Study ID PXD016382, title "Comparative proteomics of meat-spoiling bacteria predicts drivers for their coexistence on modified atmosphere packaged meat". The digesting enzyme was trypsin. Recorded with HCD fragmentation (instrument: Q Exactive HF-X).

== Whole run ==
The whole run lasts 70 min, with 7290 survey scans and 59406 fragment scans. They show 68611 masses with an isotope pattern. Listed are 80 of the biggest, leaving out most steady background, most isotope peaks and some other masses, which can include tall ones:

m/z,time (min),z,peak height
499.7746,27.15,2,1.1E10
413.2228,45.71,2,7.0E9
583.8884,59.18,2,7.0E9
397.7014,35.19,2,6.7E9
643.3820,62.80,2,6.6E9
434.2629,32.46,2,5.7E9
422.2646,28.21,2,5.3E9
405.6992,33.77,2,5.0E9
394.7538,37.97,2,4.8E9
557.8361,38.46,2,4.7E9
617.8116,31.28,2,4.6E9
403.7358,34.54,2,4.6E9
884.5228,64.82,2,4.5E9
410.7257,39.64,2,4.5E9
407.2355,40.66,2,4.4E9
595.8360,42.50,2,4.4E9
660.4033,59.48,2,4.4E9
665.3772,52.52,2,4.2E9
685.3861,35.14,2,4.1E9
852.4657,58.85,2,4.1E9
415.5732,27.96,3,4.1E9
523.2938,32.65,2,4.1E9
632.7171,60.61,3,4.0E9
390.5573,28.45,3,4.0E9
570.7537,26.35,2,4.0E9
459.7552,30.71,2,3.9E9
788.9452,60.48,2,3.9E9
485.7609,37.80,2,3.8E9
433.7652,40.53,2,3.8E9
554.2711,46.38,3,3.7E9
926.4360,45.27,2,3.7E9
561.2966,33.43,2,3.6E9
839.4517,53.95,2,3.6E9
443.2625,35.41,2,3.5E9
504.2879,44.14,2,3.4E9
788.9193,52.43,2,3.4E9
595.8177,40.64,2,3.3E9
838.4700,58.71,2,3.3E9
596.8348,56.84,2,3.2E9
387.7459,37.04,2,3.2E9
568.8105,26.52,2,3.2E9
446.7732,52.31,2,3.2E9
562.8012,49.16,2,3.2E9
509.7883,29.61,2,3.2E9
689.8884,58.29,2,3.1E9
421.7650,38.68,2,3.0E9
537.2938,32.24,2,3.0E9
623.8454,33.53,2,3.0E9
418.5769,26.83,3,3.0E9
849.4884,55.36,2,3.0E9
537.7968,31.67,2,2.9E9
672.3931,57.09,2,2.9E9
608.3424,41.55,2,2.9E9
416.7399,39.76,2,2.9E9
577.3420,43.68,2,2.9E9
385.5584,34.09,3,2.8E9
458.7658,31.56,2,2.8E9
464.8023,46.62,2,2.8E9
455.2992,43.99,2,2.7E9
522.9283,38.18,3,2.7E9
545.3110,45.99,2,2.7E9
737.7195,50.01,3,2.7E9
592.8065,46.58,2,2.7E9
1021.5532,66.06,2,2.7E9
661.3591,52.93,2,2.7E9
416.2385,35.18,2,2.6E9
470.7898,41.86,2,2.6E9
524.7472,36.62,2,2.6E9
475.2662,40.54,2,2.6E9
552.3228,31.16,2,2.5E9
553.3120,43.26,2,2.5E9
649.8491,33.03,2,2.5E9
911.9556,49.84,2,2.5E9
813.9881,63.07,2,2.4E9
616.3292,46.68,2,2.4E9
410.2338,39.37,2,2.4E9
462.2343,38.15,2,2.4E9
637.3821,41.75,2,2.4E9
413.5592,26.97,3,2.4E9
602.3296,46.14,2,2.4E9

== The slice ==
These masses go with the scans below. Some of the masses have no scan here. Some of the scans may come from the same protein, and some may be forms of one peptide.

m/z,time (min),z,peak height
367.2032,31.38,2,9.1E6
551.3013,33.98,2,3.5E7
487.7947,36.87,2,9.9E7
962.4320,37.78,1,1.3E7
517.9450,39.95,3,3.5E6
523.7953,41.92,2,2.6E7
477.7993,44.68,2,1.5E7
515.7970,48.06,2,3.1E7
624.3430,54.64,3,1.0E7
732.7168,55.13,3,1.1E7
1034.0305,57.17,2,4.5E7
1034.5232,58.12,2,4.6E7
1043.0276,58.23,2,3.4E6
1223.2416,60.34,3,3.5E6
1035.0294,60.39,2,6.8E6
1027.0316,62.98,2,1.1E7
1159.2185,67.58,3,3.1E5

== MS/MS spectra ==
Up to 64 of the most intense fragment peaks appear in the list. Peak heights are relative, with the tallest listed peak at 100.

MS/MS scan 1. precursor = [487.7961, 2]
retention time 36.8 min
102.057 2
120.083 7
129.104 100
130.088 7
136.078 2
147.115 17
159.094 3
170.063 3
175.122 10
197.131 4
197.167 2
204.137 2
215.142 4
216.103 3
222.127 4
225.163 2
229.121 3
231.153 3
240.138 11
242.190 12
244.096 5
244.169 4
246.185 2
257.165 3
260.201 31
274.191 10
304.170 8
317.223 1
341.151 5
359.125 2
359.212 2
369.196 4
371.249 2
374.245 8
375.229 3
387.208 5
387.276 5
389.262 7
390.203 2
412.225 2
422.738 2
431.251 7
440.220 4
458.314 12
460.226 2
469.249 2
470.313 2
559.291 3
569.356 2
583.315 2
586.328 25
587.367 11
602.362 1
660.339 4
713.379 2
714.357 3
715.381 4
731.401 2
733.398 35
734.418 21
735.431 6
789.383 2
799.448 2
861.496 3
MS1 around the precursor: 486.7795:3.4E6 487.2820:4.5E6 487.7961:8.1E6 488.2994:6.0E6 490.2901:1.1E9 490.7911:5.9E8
Annotated peaks: [(147.12, "y1"), (246.19, "y2"), (317.22, "y3"), (374.25, "y4"), (586.33, "y6"), (733.40, "y7"), (861.50, "y8"), (431.25, "y8++"), (242.19, "b2"), (389.26, "b3"), (129.10, "y1-H2O"), (130.09, "y1-NH3"), (715.38, "y7-H2O"), (422.74, "y8-NH3++"), (225.16, "b2-NH3"), (371.25, "b3-H2O"), (244.10, "int(DGA)"), (341.15, "int(PDGA)"), (440.22, "int(PDGAV)"), (120.08, "imm(F)")]
Possible identities:
1) IKFPDGAVK (99%)
Source protein: Threonine--tRNA ligase (thrS, A0A2X0S0J4)

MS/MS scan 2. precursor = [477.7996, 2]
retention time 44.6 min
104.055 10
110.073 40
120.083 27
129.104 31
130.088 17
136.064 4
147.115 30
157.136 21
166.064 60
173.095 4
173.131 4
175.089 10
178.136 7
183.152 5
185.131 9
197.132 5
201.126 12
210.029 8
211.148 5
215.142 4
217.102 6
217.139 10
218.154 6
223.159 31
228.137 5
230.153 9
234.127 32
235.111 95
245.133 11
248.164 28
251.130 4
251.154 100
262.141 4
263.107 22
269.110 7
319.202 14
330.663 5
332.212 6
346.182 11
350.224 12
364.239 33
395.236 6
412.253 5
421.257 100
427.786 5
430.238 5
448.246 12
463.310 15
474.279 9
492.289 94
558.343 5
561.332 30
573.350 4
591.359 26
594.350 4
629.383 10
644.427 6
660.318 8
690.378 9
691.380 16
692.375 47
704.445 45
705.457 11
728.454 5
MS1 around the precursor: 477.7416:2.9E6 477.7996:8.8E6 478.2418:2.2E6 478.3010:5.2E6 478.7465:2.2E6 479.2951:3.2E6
Annotated peaks: [(147.12, "y1"), (248.16, "y2"), (395.24, "y3"), (492.29, "y4"), (591.36, "y5"), (704.45, "y6"), (421.26, "y7++"), (251.15, "b2"), (364.24, "b3"), (463.31, "b4"), (129.10, "y1-H2O"), (130.09, "y1-NH3"), (230.15, "y2-H2O"), (474.28, "y4-H2O"), (573.35, "y5-H2O"), (412.25, "y7-H2O++"), (223.16, "a2"), (197.13, "int(VP)"), (217.14, "int(PF-CO)"), (245.13, "int(PF)"), (346.18, "int(PFT)"), (350.22, "int(HLV)"), (110.07, "imm(H)"), (120.08, "imm(F)")]
Possible identities:
1) IHLVPFTK (99%)
Source protein: Probable tRNA sulfurtransferase (trmG, A0A2X0SE64)
Looks chimeric with: DFMLETAK/2 at m/z 477.74, with y2 218.15, b2 263.11, y3 319.20, y4 448.25, y5 561.33, y6 692.38

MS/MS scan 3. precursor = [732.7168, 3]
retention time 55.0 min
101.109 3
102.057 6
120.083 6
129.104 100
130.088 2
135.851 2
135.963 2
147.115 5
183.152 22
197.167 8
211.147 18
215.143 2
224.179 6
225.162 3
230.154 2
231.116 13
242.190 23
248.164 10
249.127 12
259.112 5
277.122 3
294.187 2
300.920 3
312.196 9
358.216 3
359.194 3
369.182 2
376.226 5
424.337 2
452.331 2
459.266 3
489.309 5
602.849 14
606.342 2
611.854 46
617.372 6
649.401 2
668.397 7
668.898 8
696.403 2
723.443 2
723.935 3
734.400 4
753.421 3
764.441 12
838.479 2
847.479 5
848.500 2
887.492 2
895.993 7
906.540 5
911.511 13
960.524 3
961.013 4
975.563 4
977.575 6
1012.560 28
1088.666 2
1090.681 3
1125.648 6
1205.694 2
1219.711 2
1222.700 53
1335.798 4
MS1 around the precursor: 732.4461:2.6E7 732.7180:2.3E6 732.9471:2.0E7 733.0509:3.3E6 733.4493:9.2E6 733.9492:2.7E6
Annotated peaks: [(147.12, "y1"), (649.40, "y6"), (906.54, "y9"), (977.58, "y10"), (1219.71, "y12"), (696.40, "y14++"), (753.42, "y15++"), (838.48, "y17++"), (895.99, "y18++"), (960.52, "y19++"), (277.12, "b2"), (129.10, "y1-H2O"), (130.09, "y1-NH3"), (259.11, "b2-H2O"), (102.06, "a1"), (249.13, "a2"), (101.11, "imm(K)"), (120.08, "imm(F)")]
Possible identities:
1) EFEN(+0.98)GLNTAEIAGSISSSLKK (90%)
Source protein: Threonine--tRNA ligase (thrS, A0A2X0S0J4)

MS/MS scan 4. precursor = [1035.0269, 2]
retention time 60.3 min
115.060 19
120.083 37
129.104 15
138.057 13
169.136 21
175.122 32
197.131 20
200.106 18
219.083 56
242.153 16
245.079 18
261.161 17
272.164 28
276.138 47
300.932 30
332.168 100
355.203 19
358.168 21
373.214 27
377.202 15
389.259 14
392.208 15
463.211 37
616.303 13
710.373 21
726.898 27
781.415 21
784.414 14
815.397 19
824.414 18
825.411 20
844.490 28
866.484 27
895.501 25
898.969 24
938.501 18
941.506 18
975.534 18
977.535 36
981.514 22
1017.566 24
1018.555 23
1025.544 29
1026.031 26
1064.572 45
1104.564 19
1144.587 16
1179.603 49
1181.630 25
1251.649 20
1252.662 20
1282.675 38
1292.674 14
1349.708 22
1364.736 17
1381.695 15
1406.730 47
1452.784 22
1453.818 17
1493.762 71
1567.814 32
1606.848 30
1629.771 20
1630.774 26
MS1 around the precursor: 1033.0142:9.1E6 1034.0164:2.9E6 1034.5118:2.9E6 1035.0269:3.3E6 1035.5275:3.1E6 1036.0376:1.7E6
Annotated peaks: [(175.12, "y1"), (377.20, "y3"), (710.37, "y6"), (781.42, "y7"), (977.54, "y9"), (1064.57, "y10"), (1179.60, "y11"), (1292.67, "y12"), (1349.71, "y13"), (1406.73, "y14"), (1493.76, "y15"), (1606.85, "y16"), (219.08, "b2"), (332.17, "b3"), (463.21, "b4"), (1026.03, "precursor-H2O++"), (355.20, "int(SPVA)")]
Possible identities:
1) AM(+15.99)LMLSGGIDSPVAGYLAMR (99%)
Source protein: Probable tRNA sulfurtransferase (trmG, A0A2X0SE64)

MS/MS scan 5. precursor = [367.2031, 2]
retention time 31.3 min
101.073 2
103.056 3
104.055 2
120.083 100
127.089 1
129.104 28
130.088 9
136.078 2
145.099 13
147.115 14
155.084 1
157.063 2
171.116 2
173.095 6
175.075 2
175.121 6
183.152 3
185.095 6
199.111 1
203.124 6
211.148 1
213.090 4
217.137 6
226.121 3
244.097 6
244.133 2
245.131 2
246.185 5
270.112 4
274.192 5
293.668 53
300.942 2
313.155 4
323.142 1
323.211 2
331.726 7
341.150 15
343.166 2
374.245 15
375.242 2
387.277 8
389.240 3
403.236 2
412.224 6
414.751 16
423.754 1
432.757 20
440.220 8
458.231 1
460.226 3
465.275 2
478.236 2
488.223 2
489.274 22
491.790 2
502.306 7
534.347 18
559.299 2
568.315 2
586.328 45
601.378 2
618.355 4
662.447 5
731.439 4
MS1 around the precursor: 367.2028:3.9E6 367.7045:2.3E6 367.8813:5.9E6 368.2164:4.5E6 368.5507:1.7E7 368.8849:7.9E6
Compared with scan 1, the neutral mass is about 241.19 Da lighter. Shared peaks include scan 1's y1, y2, y4 and y6.
Annotated peaks: [(147.12, "y1"), (246.19, "y2"), (374.25, "y4"), (489.27, "y5"), (586.33, "y6"), (293.67, "y6++"), (245.13, "b2"), (488.22, "b5"), (129.10, "y1-H2O"), (130.09, "y1-NH3"), (568.32, "y6-H2O"), (217.14, "a2"), (460.23, "a5"), (171.12, "int(AV)"), (185.10, "int(PD-CO)"), (213.09, "int(PD)"), (244.10, "int(DGA)"), (270.11, "int(PDG)"), (341.15, "int(PDGA)"), (343.17, "int(DGAV)"), (440.22, "int(PDGAV)"), (120.08, "imm(F)")]
Possible identities:
1) FPDGAVK (98%)
Source protein: Threonine--tRNA ligase (thrS, A0A2X0S0J4)

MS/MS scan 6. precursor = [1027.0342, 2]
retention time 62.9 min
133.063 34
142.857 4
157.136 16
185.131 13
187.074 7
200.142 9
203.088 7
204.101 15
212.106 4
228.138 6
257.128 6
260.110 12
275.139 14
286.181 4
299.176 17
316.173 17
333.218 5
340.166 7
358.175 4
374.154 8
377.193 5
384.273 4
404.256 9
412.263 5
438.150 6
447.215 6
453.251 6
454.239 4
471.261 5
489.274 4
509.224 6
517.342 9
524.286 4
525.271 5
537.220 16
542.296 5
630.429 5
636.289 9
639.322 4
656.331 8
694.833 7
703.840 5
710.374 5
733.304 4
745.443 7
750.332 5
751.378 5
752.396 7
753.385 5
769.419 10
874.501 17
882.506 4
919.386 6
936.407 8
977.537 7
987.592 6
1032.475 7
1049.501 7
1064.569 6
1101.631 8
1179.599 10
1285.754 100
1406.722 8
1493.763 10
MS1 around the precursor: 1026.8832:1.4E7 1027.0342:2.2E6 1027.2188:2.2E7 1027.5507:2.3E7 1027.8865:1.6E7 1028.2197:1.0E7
Relative to scan 4, the neutral mass is about 15.99 Da lighter. Shared peaks include scan 4's y6, y9, y10, y11, y14 and y15. Shifted by that mass: that scan's b4 to 447.22.
Annotated peaks: [(710.37, "y6"), (977.54, "y9"), (1064.57, "y10"), (1179.60, "y11"), (1406.72, "y14"), (1493.76, "y15"), (203.09, "b2"), (316.17, "b3"), (447.22, "b4"), (542.30, "b5-H2O")]
Possible identities:
1) AMLMLSGGIDSPVAGYLAMR (90%)
Source protein: Probable tRNA sulfurtransferase (trmG, A0A2X0SE64)

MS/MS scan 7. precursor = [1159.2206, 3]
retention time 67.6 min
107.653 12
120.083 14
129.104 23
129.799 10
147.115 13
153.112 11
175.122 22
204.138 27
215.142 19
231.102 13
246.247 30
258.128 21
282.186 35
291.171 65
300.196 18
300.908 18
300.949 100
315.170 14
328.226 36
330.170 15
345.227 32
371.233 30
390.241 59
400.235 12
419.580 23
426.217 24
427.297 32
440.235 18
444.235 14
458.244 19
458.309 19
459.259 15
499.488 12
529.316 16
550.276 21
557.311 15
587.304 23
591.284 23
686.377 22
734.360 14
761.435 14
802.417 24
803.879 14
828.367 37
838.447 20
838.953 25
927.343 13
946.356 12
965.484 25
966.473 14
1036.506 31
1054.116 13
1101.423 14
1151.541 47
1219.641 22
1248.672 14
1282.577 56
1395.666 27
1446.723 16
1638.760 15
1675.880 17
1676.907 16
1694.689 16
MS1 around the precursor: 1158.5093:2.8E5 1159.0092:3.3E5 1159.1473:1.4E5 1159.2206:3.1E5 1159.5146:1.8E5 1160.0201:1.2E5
Annotated peaks: [(175.12, "y1"), (345.23, "y3"), (458.31, "y4"), (802.42, "y7"), (965.48, "y8"), (1036.51, "y9"), (1151.54, "y10"), (1282.58, "y11"), (1395.67, "y12"), (1638.76, "y15"), (315.17, "b3"), (591.28, "b5"), (803.88, "b14++"), (458.24, "int(VNLM)"), (120.08, "imm(F)")]
Possible identities:
1) ADKEFPFDTNDVNLMVGDAIMDAYNDDIAVR as its M+1 isotope (90%)
Source protein: Probable tRNA sulfurtransferase (trmG, A0A2X0SE64)

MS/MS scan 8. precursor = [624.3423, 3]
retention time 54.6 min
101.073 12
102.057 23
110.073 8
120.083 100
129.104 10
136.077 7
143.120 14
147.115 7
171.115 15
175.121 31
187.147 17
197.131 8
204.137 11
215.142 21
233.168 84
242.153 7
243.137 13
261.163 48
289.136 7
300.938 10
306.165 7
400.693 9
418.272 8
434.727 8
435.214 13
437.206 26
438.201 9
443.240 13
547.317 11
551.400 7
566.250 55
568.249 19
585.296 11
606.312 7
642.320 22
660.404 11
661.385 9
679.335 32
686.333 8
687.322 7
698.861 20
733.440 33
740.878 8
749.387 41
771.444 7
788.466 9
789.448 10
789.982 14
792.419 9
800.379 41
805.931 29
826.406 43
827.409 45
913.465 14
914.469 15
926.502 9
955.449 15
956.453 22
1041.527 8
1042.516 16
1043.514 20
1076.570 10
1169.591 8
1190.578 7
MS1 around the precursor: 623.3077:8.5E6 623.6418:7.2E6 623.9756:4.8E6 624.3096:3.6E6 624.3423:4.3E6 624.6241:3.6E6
Annotated peaks: [(175.12, "y1"), (661.39, "y5"), (926.50, "y7"), (1041.53, "y8"), (1169.59, "y10"), (585.30, "y10++"), (642.32, "y11++"), (698.86, "y12++"), (749.39, "y13++"), (805.93, "y14++"), (261.16, "b2"), (740.88, "y13-NH3++"), (233.17, "a2"), (101.07, "imm(Q)"), (102.06, "imm(E)"), (110.07, "imm(H)"), (120.08, "imm(F)")]
Possible identities:
1) LFITLNGADHQLIMER (98%)
Source protein: Probable tRNA sulfurtransferase (trmG, A0A2X0SE64)
Looks chimeric with: LTNHGYNIEFIEMMR/3 at m/z 623.31, with b2 215.14, y2 306.17, y3 437.21, y4 566.25, y5 679.34, b6 686.33, b7 800.38, y6 826.41, b8 913.47, y7 955.45, b9 1042.52

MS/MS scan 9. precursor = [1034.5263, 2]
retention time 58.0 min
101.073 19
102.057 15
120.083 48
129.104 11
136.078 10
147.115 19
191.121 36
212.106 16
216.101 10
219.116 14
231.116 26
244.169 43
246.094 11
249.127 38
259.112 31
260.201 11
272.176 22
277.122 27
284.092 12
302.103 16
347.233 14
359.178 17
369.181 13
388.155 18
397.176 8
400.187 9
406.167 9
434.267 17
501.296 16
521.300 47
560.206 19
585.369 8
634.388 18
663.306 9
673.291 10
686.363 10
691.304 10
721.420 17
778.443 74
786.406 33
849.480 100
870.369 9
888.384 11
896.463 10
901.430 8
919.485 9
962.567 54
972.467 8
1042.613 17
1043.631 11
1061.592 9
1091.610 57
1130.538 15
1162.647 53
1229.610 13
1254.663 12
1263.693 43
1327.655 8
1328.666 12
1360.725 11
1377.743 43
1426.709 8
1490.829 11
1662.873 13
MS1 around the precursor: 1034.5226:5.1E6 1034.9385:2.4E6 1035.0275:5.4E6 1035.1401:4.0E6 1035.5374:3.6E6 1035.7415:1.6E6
Against scan 3, the neutral mass is about 128.09 Da lighter. Recurring here: that scan's b2 and y1. Shifted by that mass, divided by the ion's charge: that scan's y6 to 521.30 (y5 here), y9 to 778.44 (y8 here), y10 to 849.48 (y9 here), y12 to 1091.61 (y11 here), y19++ to 896.46 (y18++ here).
Annotated peaks: [(147.12, "y1"), (260.20, "y2"), (347.23, "y3"), (434.27, "y4"), (521.30, "y5"), (634.39, "y6"), (721.42, "y7"), (778.44, "y8"), (849.48, "y9"), (962.57, "y10"), (1091.61, "y11"), (1162.65, "y12"), (1263.69, "y13"), (1377.74, "y14"), (1490.83, "y15"), (1662.87, "y17"), (896.46, "y18++"), (277.12, "b2"), (406.17, "b3"), (691.30, "b6"), (129.10, "y1-H2O"), (1360.73, "y14-NH3"), (259.11, "b2-H2O"), (388.16, "b3-H2O"), (560.21, "b5-H2O"), (673.29, "b6-H2O"), (888.38, "b8-H2O"), (102.06, "a1"), (249.13, "a2"), (663.31, "a6"), (216.10, "int(NT)"), (284.09, "int(EN(+0.98)G-H2O)"), (302.10, "int(EN(+0.98)G)"), (400.19, "int(N(+0.98)GLN)"), (120.08, "imm(F)")]
Possible identities:
1) EFEN(+0.98)GLNTAEIAGSISSSLK (98%)
Source protein: Threonine--tRNA ligase (thrS, A0A2X0S0J4)

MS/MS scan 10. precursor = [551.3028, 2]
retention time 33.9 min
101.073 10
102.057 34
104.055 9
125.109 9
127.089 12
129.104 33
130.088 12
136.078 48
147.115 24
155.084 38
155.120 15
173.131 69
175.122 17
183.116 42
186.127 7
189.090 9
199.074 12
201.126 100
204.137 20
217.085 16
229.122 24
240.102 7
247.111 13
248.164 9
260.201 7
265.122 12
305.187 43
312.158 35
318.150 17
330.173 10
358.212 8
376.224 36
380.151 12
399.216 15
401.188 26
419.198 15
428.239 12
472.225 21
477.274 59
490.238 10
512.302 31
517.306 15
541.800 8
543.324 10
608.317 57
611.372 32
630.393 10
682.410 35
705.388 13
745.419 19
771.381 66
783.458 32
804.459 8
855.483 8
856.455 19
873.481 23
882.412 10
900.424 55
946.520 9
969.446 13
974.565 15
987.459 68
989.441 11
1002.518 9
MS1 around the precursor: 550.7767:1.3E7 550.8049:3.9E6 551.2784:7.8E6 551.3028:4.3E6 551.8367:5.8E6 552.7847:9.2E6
Annotated peaks: [(147.12, "y1"), (260.20, "y2"), (517.31, "y4"), (630.39, "y5"), (745.42, "y6"), (873.48, "y7"), (1002.52, "y8"), (229.12, "b2"), (129.10, "y1-H2O"), (130.09, "y1-NH3"), (856.46, "y7-NH3"), (428.24, "y7-H2O++"), (201.13, "a2"), (101.07, "imm(Q)"), (102.06, "imm(E)")]
Possible identities:
1) VEQDIEQIK (99%)
Source protein: Probable tRNA sulfurtransferase (trmG, A0A2X0SE64)
Looks chimeric with: LSEYMTATGK/2 at m/z 550.78, with y2 204.14, y3 305.19, b3 330.17, y4 376.22, y5 477.27, y6 608.32, y7 771.38, y8 900.42, y9 987.46

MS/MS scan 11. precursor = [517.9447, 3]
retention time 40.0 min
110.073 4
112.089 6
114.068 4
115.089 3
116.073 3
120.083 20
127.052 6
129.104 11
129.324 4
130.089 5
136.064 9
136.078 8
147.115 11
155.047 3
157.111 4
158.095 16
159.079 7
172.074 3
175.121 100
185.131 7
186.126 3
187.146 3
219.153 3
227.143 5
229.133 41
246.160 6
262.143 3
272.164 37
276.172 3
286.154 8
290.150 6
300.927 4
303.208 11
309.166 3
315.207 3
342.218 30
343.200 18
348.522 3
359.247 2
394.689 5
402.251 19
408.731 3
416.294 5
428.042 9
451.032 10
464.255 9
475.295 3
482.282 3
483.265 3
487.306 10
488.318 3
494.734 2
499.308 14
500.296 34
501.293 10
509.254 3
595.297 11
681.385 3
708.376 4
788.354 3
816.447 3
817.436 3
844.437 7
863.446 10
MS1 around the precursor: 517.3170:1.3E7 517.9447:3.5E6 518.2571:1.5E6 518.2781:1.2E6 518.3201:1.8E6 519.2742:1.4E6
Annotated peaks: [(175.12, "y1"), (276.17, "y2"), (464.26, "y4"), (595.30, "y5"), (708.38, "y6"), (681.39, "b6"), (844.44, "b7"), (157.11, "y1-H2O"), (158.10, "y1-NH3"), (816.45, "a7"), (509.25, "int(YIMT)"), (112.09, "imm(R-NH3)"), (136.08, "imm(Y)")]
Possible identities:
1) QRIPEGYIMTSTR (90%)
Source protein: Probable tRNA sulfurtransferase (trmG, A0A2X0SE64)

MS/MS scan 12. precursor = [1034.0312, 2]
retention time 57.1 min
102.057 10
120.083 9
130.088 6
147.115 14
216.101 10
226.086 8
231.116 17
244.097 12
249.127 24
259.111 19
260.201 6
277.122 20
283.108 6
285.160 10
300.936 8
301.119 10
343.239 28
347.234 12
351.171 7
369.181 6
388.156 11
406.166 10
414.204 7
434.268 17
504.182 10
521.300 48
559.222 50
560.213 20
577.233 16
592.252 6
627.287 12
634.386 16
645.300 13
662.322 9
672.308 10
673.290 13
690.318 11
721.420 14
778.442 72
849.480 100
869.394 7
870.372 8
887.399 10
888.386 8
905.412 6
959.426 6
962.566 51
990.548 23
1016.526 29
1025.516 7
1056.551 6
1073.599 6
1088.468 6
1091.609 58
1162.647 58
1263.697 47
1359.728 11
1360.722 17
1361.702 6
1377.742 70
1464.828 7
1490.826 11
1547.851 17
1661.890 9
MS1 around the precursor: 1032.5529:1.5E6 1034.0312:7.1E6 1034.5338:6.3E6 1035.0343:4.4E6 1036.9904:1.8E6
Relative to scan 9, the neutral mass is about 0.99 Da lighter. Recurring here: scan 9's y8, y9, y10, y11, y12, y13, y14 and y15. Shifted by that mass: that scan's b6 to 690.32, y17 to 1661.89.
Annotated peaks: [(147.12, "y1"), (260.20, "y2"), (347.23, "y3"), (434.27, "y4"), (521.30, "y5"), (634.39, "y6"), (721.42, "y7"), (778.44, "y8"), (849.48, "y9"), (962.57, "y10"), (1091.61, "y11"), (1162.65, "y12"), (1263.70, "y13"), (1377.74, "y14"), (1490.83, "y15"), (1547.85, "y16"), (1661.89, "y17"), (277.12, "b2"), (406.17, "b3"), (577.23, "b5"), (690.32, "b6"), (905.41, "b8"), (130.09, "y1-NH3"), (1073.60, "y11-H2O"), (1359.73, "y14-H2O"), (1360.72, "y14-NH3"), (259.11, "b2-H2O"), (388.16, "b3-H2O"), (559.22, "b5-H2O"), (672.31, "b6-H2O"), (673.29, "b6-NH3"), (887.40, "b8-H2O"), (888.39, "b8-NH3"), (959.43, "b9-NH3"), (1088.47, "b10-NH3"), (102.06, "a1"), (249.13, "a2"), (662.32, "a6"), (1025.52, "precursor-NH3++"), (216.10, "int(NT)"), (226.09, "int(EN-H2O)"), (244.10, "int(EN)"), (283.11, "int(ENG-H2O)"), (285.16, "int(NGL)"), (301.12, "int(ENG)"), (414.20, "int(ENGL)"), (120.08, "imm(F)")]
Possible identities:
1) EFENGLNTAEIAGSISSSLK (99%)
Source protein: Threonine--tRNA ligase (thrS, A0A2X0S0J4)

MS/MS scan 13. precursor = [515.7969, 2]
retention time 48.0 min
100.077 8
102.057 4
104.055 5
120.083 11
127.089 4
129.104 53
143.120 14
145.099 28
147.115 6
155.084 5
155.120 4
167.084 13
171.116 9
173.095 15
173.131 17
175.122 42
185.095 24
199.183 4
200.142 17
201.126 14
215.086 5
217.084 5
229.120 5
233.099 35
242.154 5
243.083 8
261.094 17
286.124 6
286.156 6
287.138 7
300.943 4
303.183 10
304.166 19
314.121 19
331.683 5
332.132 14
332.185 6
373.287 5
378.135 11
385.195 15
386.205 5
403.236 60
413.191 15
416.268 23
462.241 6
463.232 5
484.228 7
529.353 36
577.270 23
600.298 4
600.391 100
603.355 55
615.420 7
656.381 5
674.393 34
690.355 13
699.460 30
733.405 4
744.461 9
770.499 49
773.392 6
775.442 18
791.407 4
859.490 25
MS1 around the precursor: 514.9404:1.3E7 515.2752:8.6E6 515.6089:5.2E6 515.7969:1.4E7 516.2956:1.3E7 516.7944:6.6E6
Annotated peaks: [(175.12, "y1"), (303.18, "y2"), (416.27, "y3"), (529.35, "y4"), (600.39, "y5"), (699.46, "y6"), (770.50, "y7"), (261.09, "b2"), (332.13, "b3"), (286.16, "y2-NH3"), (243.08, "b2-H2O"), (314.12, "b3-H2O"), (413.19, "b4-H2O"), (484.23, "b5-H2O"), (102.06, "a1"), (233.10, "a2"), (143.12, "int(AV-CO)"), (171.12, "int(AV)"), (242.15, "int(LQ)"), (104.06, "imm(M)")]
Possible identities:
1) EMAVALLQR (99%)
Source protein: Probable tRNA sulfurtransferase (trmG, A0A2X0SE64)

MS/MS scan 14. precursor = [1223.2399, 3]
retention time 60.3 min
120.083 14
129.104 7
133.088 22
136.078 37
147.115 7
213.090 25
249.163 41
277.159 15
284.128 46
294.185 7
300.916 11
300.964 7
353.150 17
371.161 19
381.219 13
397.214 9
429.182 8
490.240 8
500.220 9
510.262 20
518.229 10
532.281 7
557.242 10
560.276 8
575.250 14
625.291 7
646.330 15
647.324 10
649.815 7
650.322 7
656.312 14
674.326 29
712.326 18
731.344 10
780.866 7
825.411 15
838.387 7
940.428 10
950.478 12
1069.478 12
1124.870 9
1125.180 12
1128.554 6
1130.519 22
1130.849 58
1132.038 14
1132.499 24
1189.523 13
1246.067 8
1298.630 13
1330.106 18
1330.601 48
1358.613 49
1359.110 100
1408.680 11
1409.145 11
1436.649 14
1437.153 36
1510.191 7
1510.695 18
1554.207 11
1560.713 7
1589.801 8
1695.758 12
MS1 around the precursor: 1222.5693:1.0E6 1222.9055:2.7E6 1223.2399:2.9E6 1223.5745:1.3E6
Annotated peaks: [(147.12, "y1"), (294.19, "y2"), (381.22, "y3"), (510.26, "y4"), (625.29, "y5"), (712.33, "y6"), (825.41, "y7"), (940.43, "y8"), (1069.48, "y9"), (1298.63, "y11"), (649.82, "y11++"), (1560.71, "y13"), (780.87, "y13++"), (838.39, "y14++"), (1189.52, "y20++"), (1246.07, "y21++"), (1330.11, "y23++"), (1358.61, "y24++"), (1436.65, "y26++"), (1510.19, "y27++"), (1130.52, "y31+++"), (277.16, "b2"), (560.28, "b5"), (647.32, "b6"), (950.48, "b9"), (129.10, "y1-H2O"), (249.16, "a2"), (532.28, "a5"), (284.13, "int(PDA)"), (371.16, "int(PDAS)"), (397.21, "int(PAID)"), (518.23, "int(PDASF)"), (575.25, "int(PDASFG)"), (120.08, "imm(F)"), (136.08, "imm(Y)"), (650.32, "y11++ isotope"), (1130.85, "y31+++ isotope"), (1330.60, "y23++ isotope"), (1359.11, "y24++ isotope"), (1437.15, "y26++ isotope"), (1510.70, "y27++ isotope")]
Possible identities:
1) LYPDASFGVGPAIDGGFYYDFDTKEDISDESFK as its M+2 isotope (99%)
Source protein: Threonine--tRNA ligase (thrS, A0A2X0S0J4)

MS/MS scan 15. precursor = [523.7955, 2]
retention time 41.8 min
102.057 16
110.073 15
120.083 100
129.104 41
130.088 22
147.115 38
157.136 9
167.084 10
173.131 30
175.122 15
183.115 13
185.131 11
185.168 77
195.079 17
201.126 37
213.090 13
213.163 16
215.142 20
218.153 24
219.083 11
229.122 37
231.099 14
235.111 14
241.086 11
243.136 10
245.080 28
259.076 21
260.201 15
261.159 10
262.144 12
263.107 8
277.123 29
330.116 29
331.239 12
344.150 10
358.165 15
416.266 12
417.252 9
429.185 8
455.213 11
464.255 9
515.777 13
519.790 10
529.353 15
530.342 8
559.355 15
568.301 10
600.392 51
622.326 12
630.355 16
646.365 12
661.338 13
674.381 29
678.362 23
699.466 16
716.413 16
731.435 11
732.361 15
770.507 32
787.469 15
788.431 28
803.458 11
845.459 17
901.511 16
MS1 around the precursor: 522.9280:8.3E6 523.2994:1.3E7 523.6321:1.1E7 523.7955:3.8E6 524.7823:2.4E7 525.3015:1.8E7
Relative to scan 13, this peptide measures about 16.00 Da heavier. Recurring here: that scan's y1, y3, y4 and y5.
Annotated peaks: [(175.12, "y1"), (416.27, "y3"), (529.35, "y4"), (600.39, "y5"), (259.08, "b2-H2O"), (330.12, "b3-H2O"), (429.19, "b4-H2O"), (102.06, "a1")]
Possible identities:
1) EM(+15.99)AVALLQR (90%)
Source protein: Probable tRNA sulfurtransferase (trmG, A0A2X0SE64)

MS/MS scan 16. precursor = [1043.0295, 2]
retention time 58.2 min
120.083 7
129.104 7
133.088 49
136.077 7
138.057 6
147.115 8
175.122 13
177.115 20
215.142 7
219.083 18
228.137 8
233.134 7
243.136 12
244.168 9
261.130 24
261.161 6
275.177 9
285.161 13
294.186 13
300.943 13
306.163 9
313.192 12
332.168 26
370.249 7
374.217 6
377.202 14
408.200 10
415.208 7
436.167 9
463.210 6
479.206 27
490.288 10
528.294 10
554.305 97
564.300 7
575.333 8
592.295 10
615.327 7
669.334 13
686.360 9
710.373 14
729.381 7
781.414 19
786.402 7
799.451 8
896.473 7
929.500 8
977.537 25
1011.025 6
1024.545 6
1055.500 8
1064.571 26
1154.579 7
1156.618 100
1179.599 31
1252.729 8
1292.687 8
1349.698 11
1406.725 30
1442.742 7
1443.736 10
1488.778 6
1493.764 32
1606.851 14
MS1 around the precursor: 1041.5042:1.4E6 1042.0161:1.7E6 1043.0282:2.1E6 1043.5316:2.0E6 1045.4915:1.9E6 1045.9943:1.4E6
Compared with scan 4, the neutral mass is about 16.01 Da heavier. Recurring here: scan 4's y9, y10, y11, y12, y13, y14, y15 and y16. Shifted by that mass: that scan's b4 to 479.21.
Annotated peaks: [(175.12, "y1"), (306.16, "y2"), (377.20, "y3"), (490.29, "y4"), (710.37, "y6"), (781.41, "y7"), (977.54, "y9"), (1064.57, "y10"), (1179.60, "y11"), (1292.69, "y12"), (1349.70, "y13"), (1406.73, "y14"), (1493.76, "y15"), (1606.85, "y16"), (219.08, "b2"), (332.17, "b3"), (479.21, "b4"), (592.30, "b5"), (415.21, "b4-CH4SO"), (528.29, "b5-CH4SO"), (615.33, "b6-CH4SO"), (564.30, "a5"), (1011.03, "precursor-CH4SO++"), (228.14, "int(GGI)"), (374.22, "int(LM(+15.99)L)"), (136.08, "imm(Y)")]
Possible identities:
1) AM(+15.99)LM(+15.99)LSGGIDSPVAGYLAMR (99%)
Source protein: Probable tRNA sulfurtransferase (trmG, A0A2X0SE64)

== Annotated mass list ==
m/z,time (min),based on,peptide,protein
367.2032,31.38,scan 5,FPDGAVK,thrS
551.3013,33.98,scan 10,VEQDIEQIK,trmG
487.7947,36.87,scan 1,IKFPDGAVK,thrS
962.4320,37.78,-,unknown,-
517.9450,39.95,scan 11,QRIPEGYIMTSTR,trmG
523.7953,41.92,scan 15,EM(+15.99)AVALLQR,trmG
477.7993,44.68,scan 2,IHLVPFTK,trmG
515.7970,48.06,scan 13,EMAVALLQR,trmG
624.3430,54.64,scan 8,LFITLNGADHQLIMER,trmG
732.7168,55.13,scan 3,EFEN(+0.98)GLNTAEIAGSISSSLKK,thrS
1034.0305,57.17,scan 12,EFENGLNTAEIAGSISSSLK,thrS
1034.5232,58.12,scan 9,EFEN(+0.98)GLNTAEIAGSISSSLK,thrS
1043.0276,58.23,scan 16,AM(+15.99)LM(+15.99)LSGGIDSPVAGYLAMR,trmG
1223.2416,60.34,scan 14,LYPDASFGVGPAIDGGFYYDFDTKEDISDESFK as its M+2 isotope,thrS
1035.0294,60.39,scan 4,AM(+15.99)LMLSGGIDSPVAGYLAMR,trmG
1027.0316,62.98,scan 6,AMLMLSGGIDSPVAGYLAMR,trmG
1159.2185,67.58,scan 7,ADKEFPFDTNDVNLMVGDAIMDAYNDDIAVR as its M+1 isotope,trmG

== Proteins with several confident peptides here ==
- Scans 1, 3, 5, 9, 12 and 14: 5 peptides of Threonine--tRNA ligase (thrS, A0A2X0S0J4). These scans cover residues 3-32 and 85-117 of its 640 residues.
- Scans 2, 4, 6, 7, 8, 10, 11, 13, 15 and 16: 7 peptides of Probable tRNA sulfurtransferase (trmG, A0A2X0SE64). These scans cover residues 51-66, 82-99, 114-144, 182-201, 241-248 and 255-267 of its 405 residues.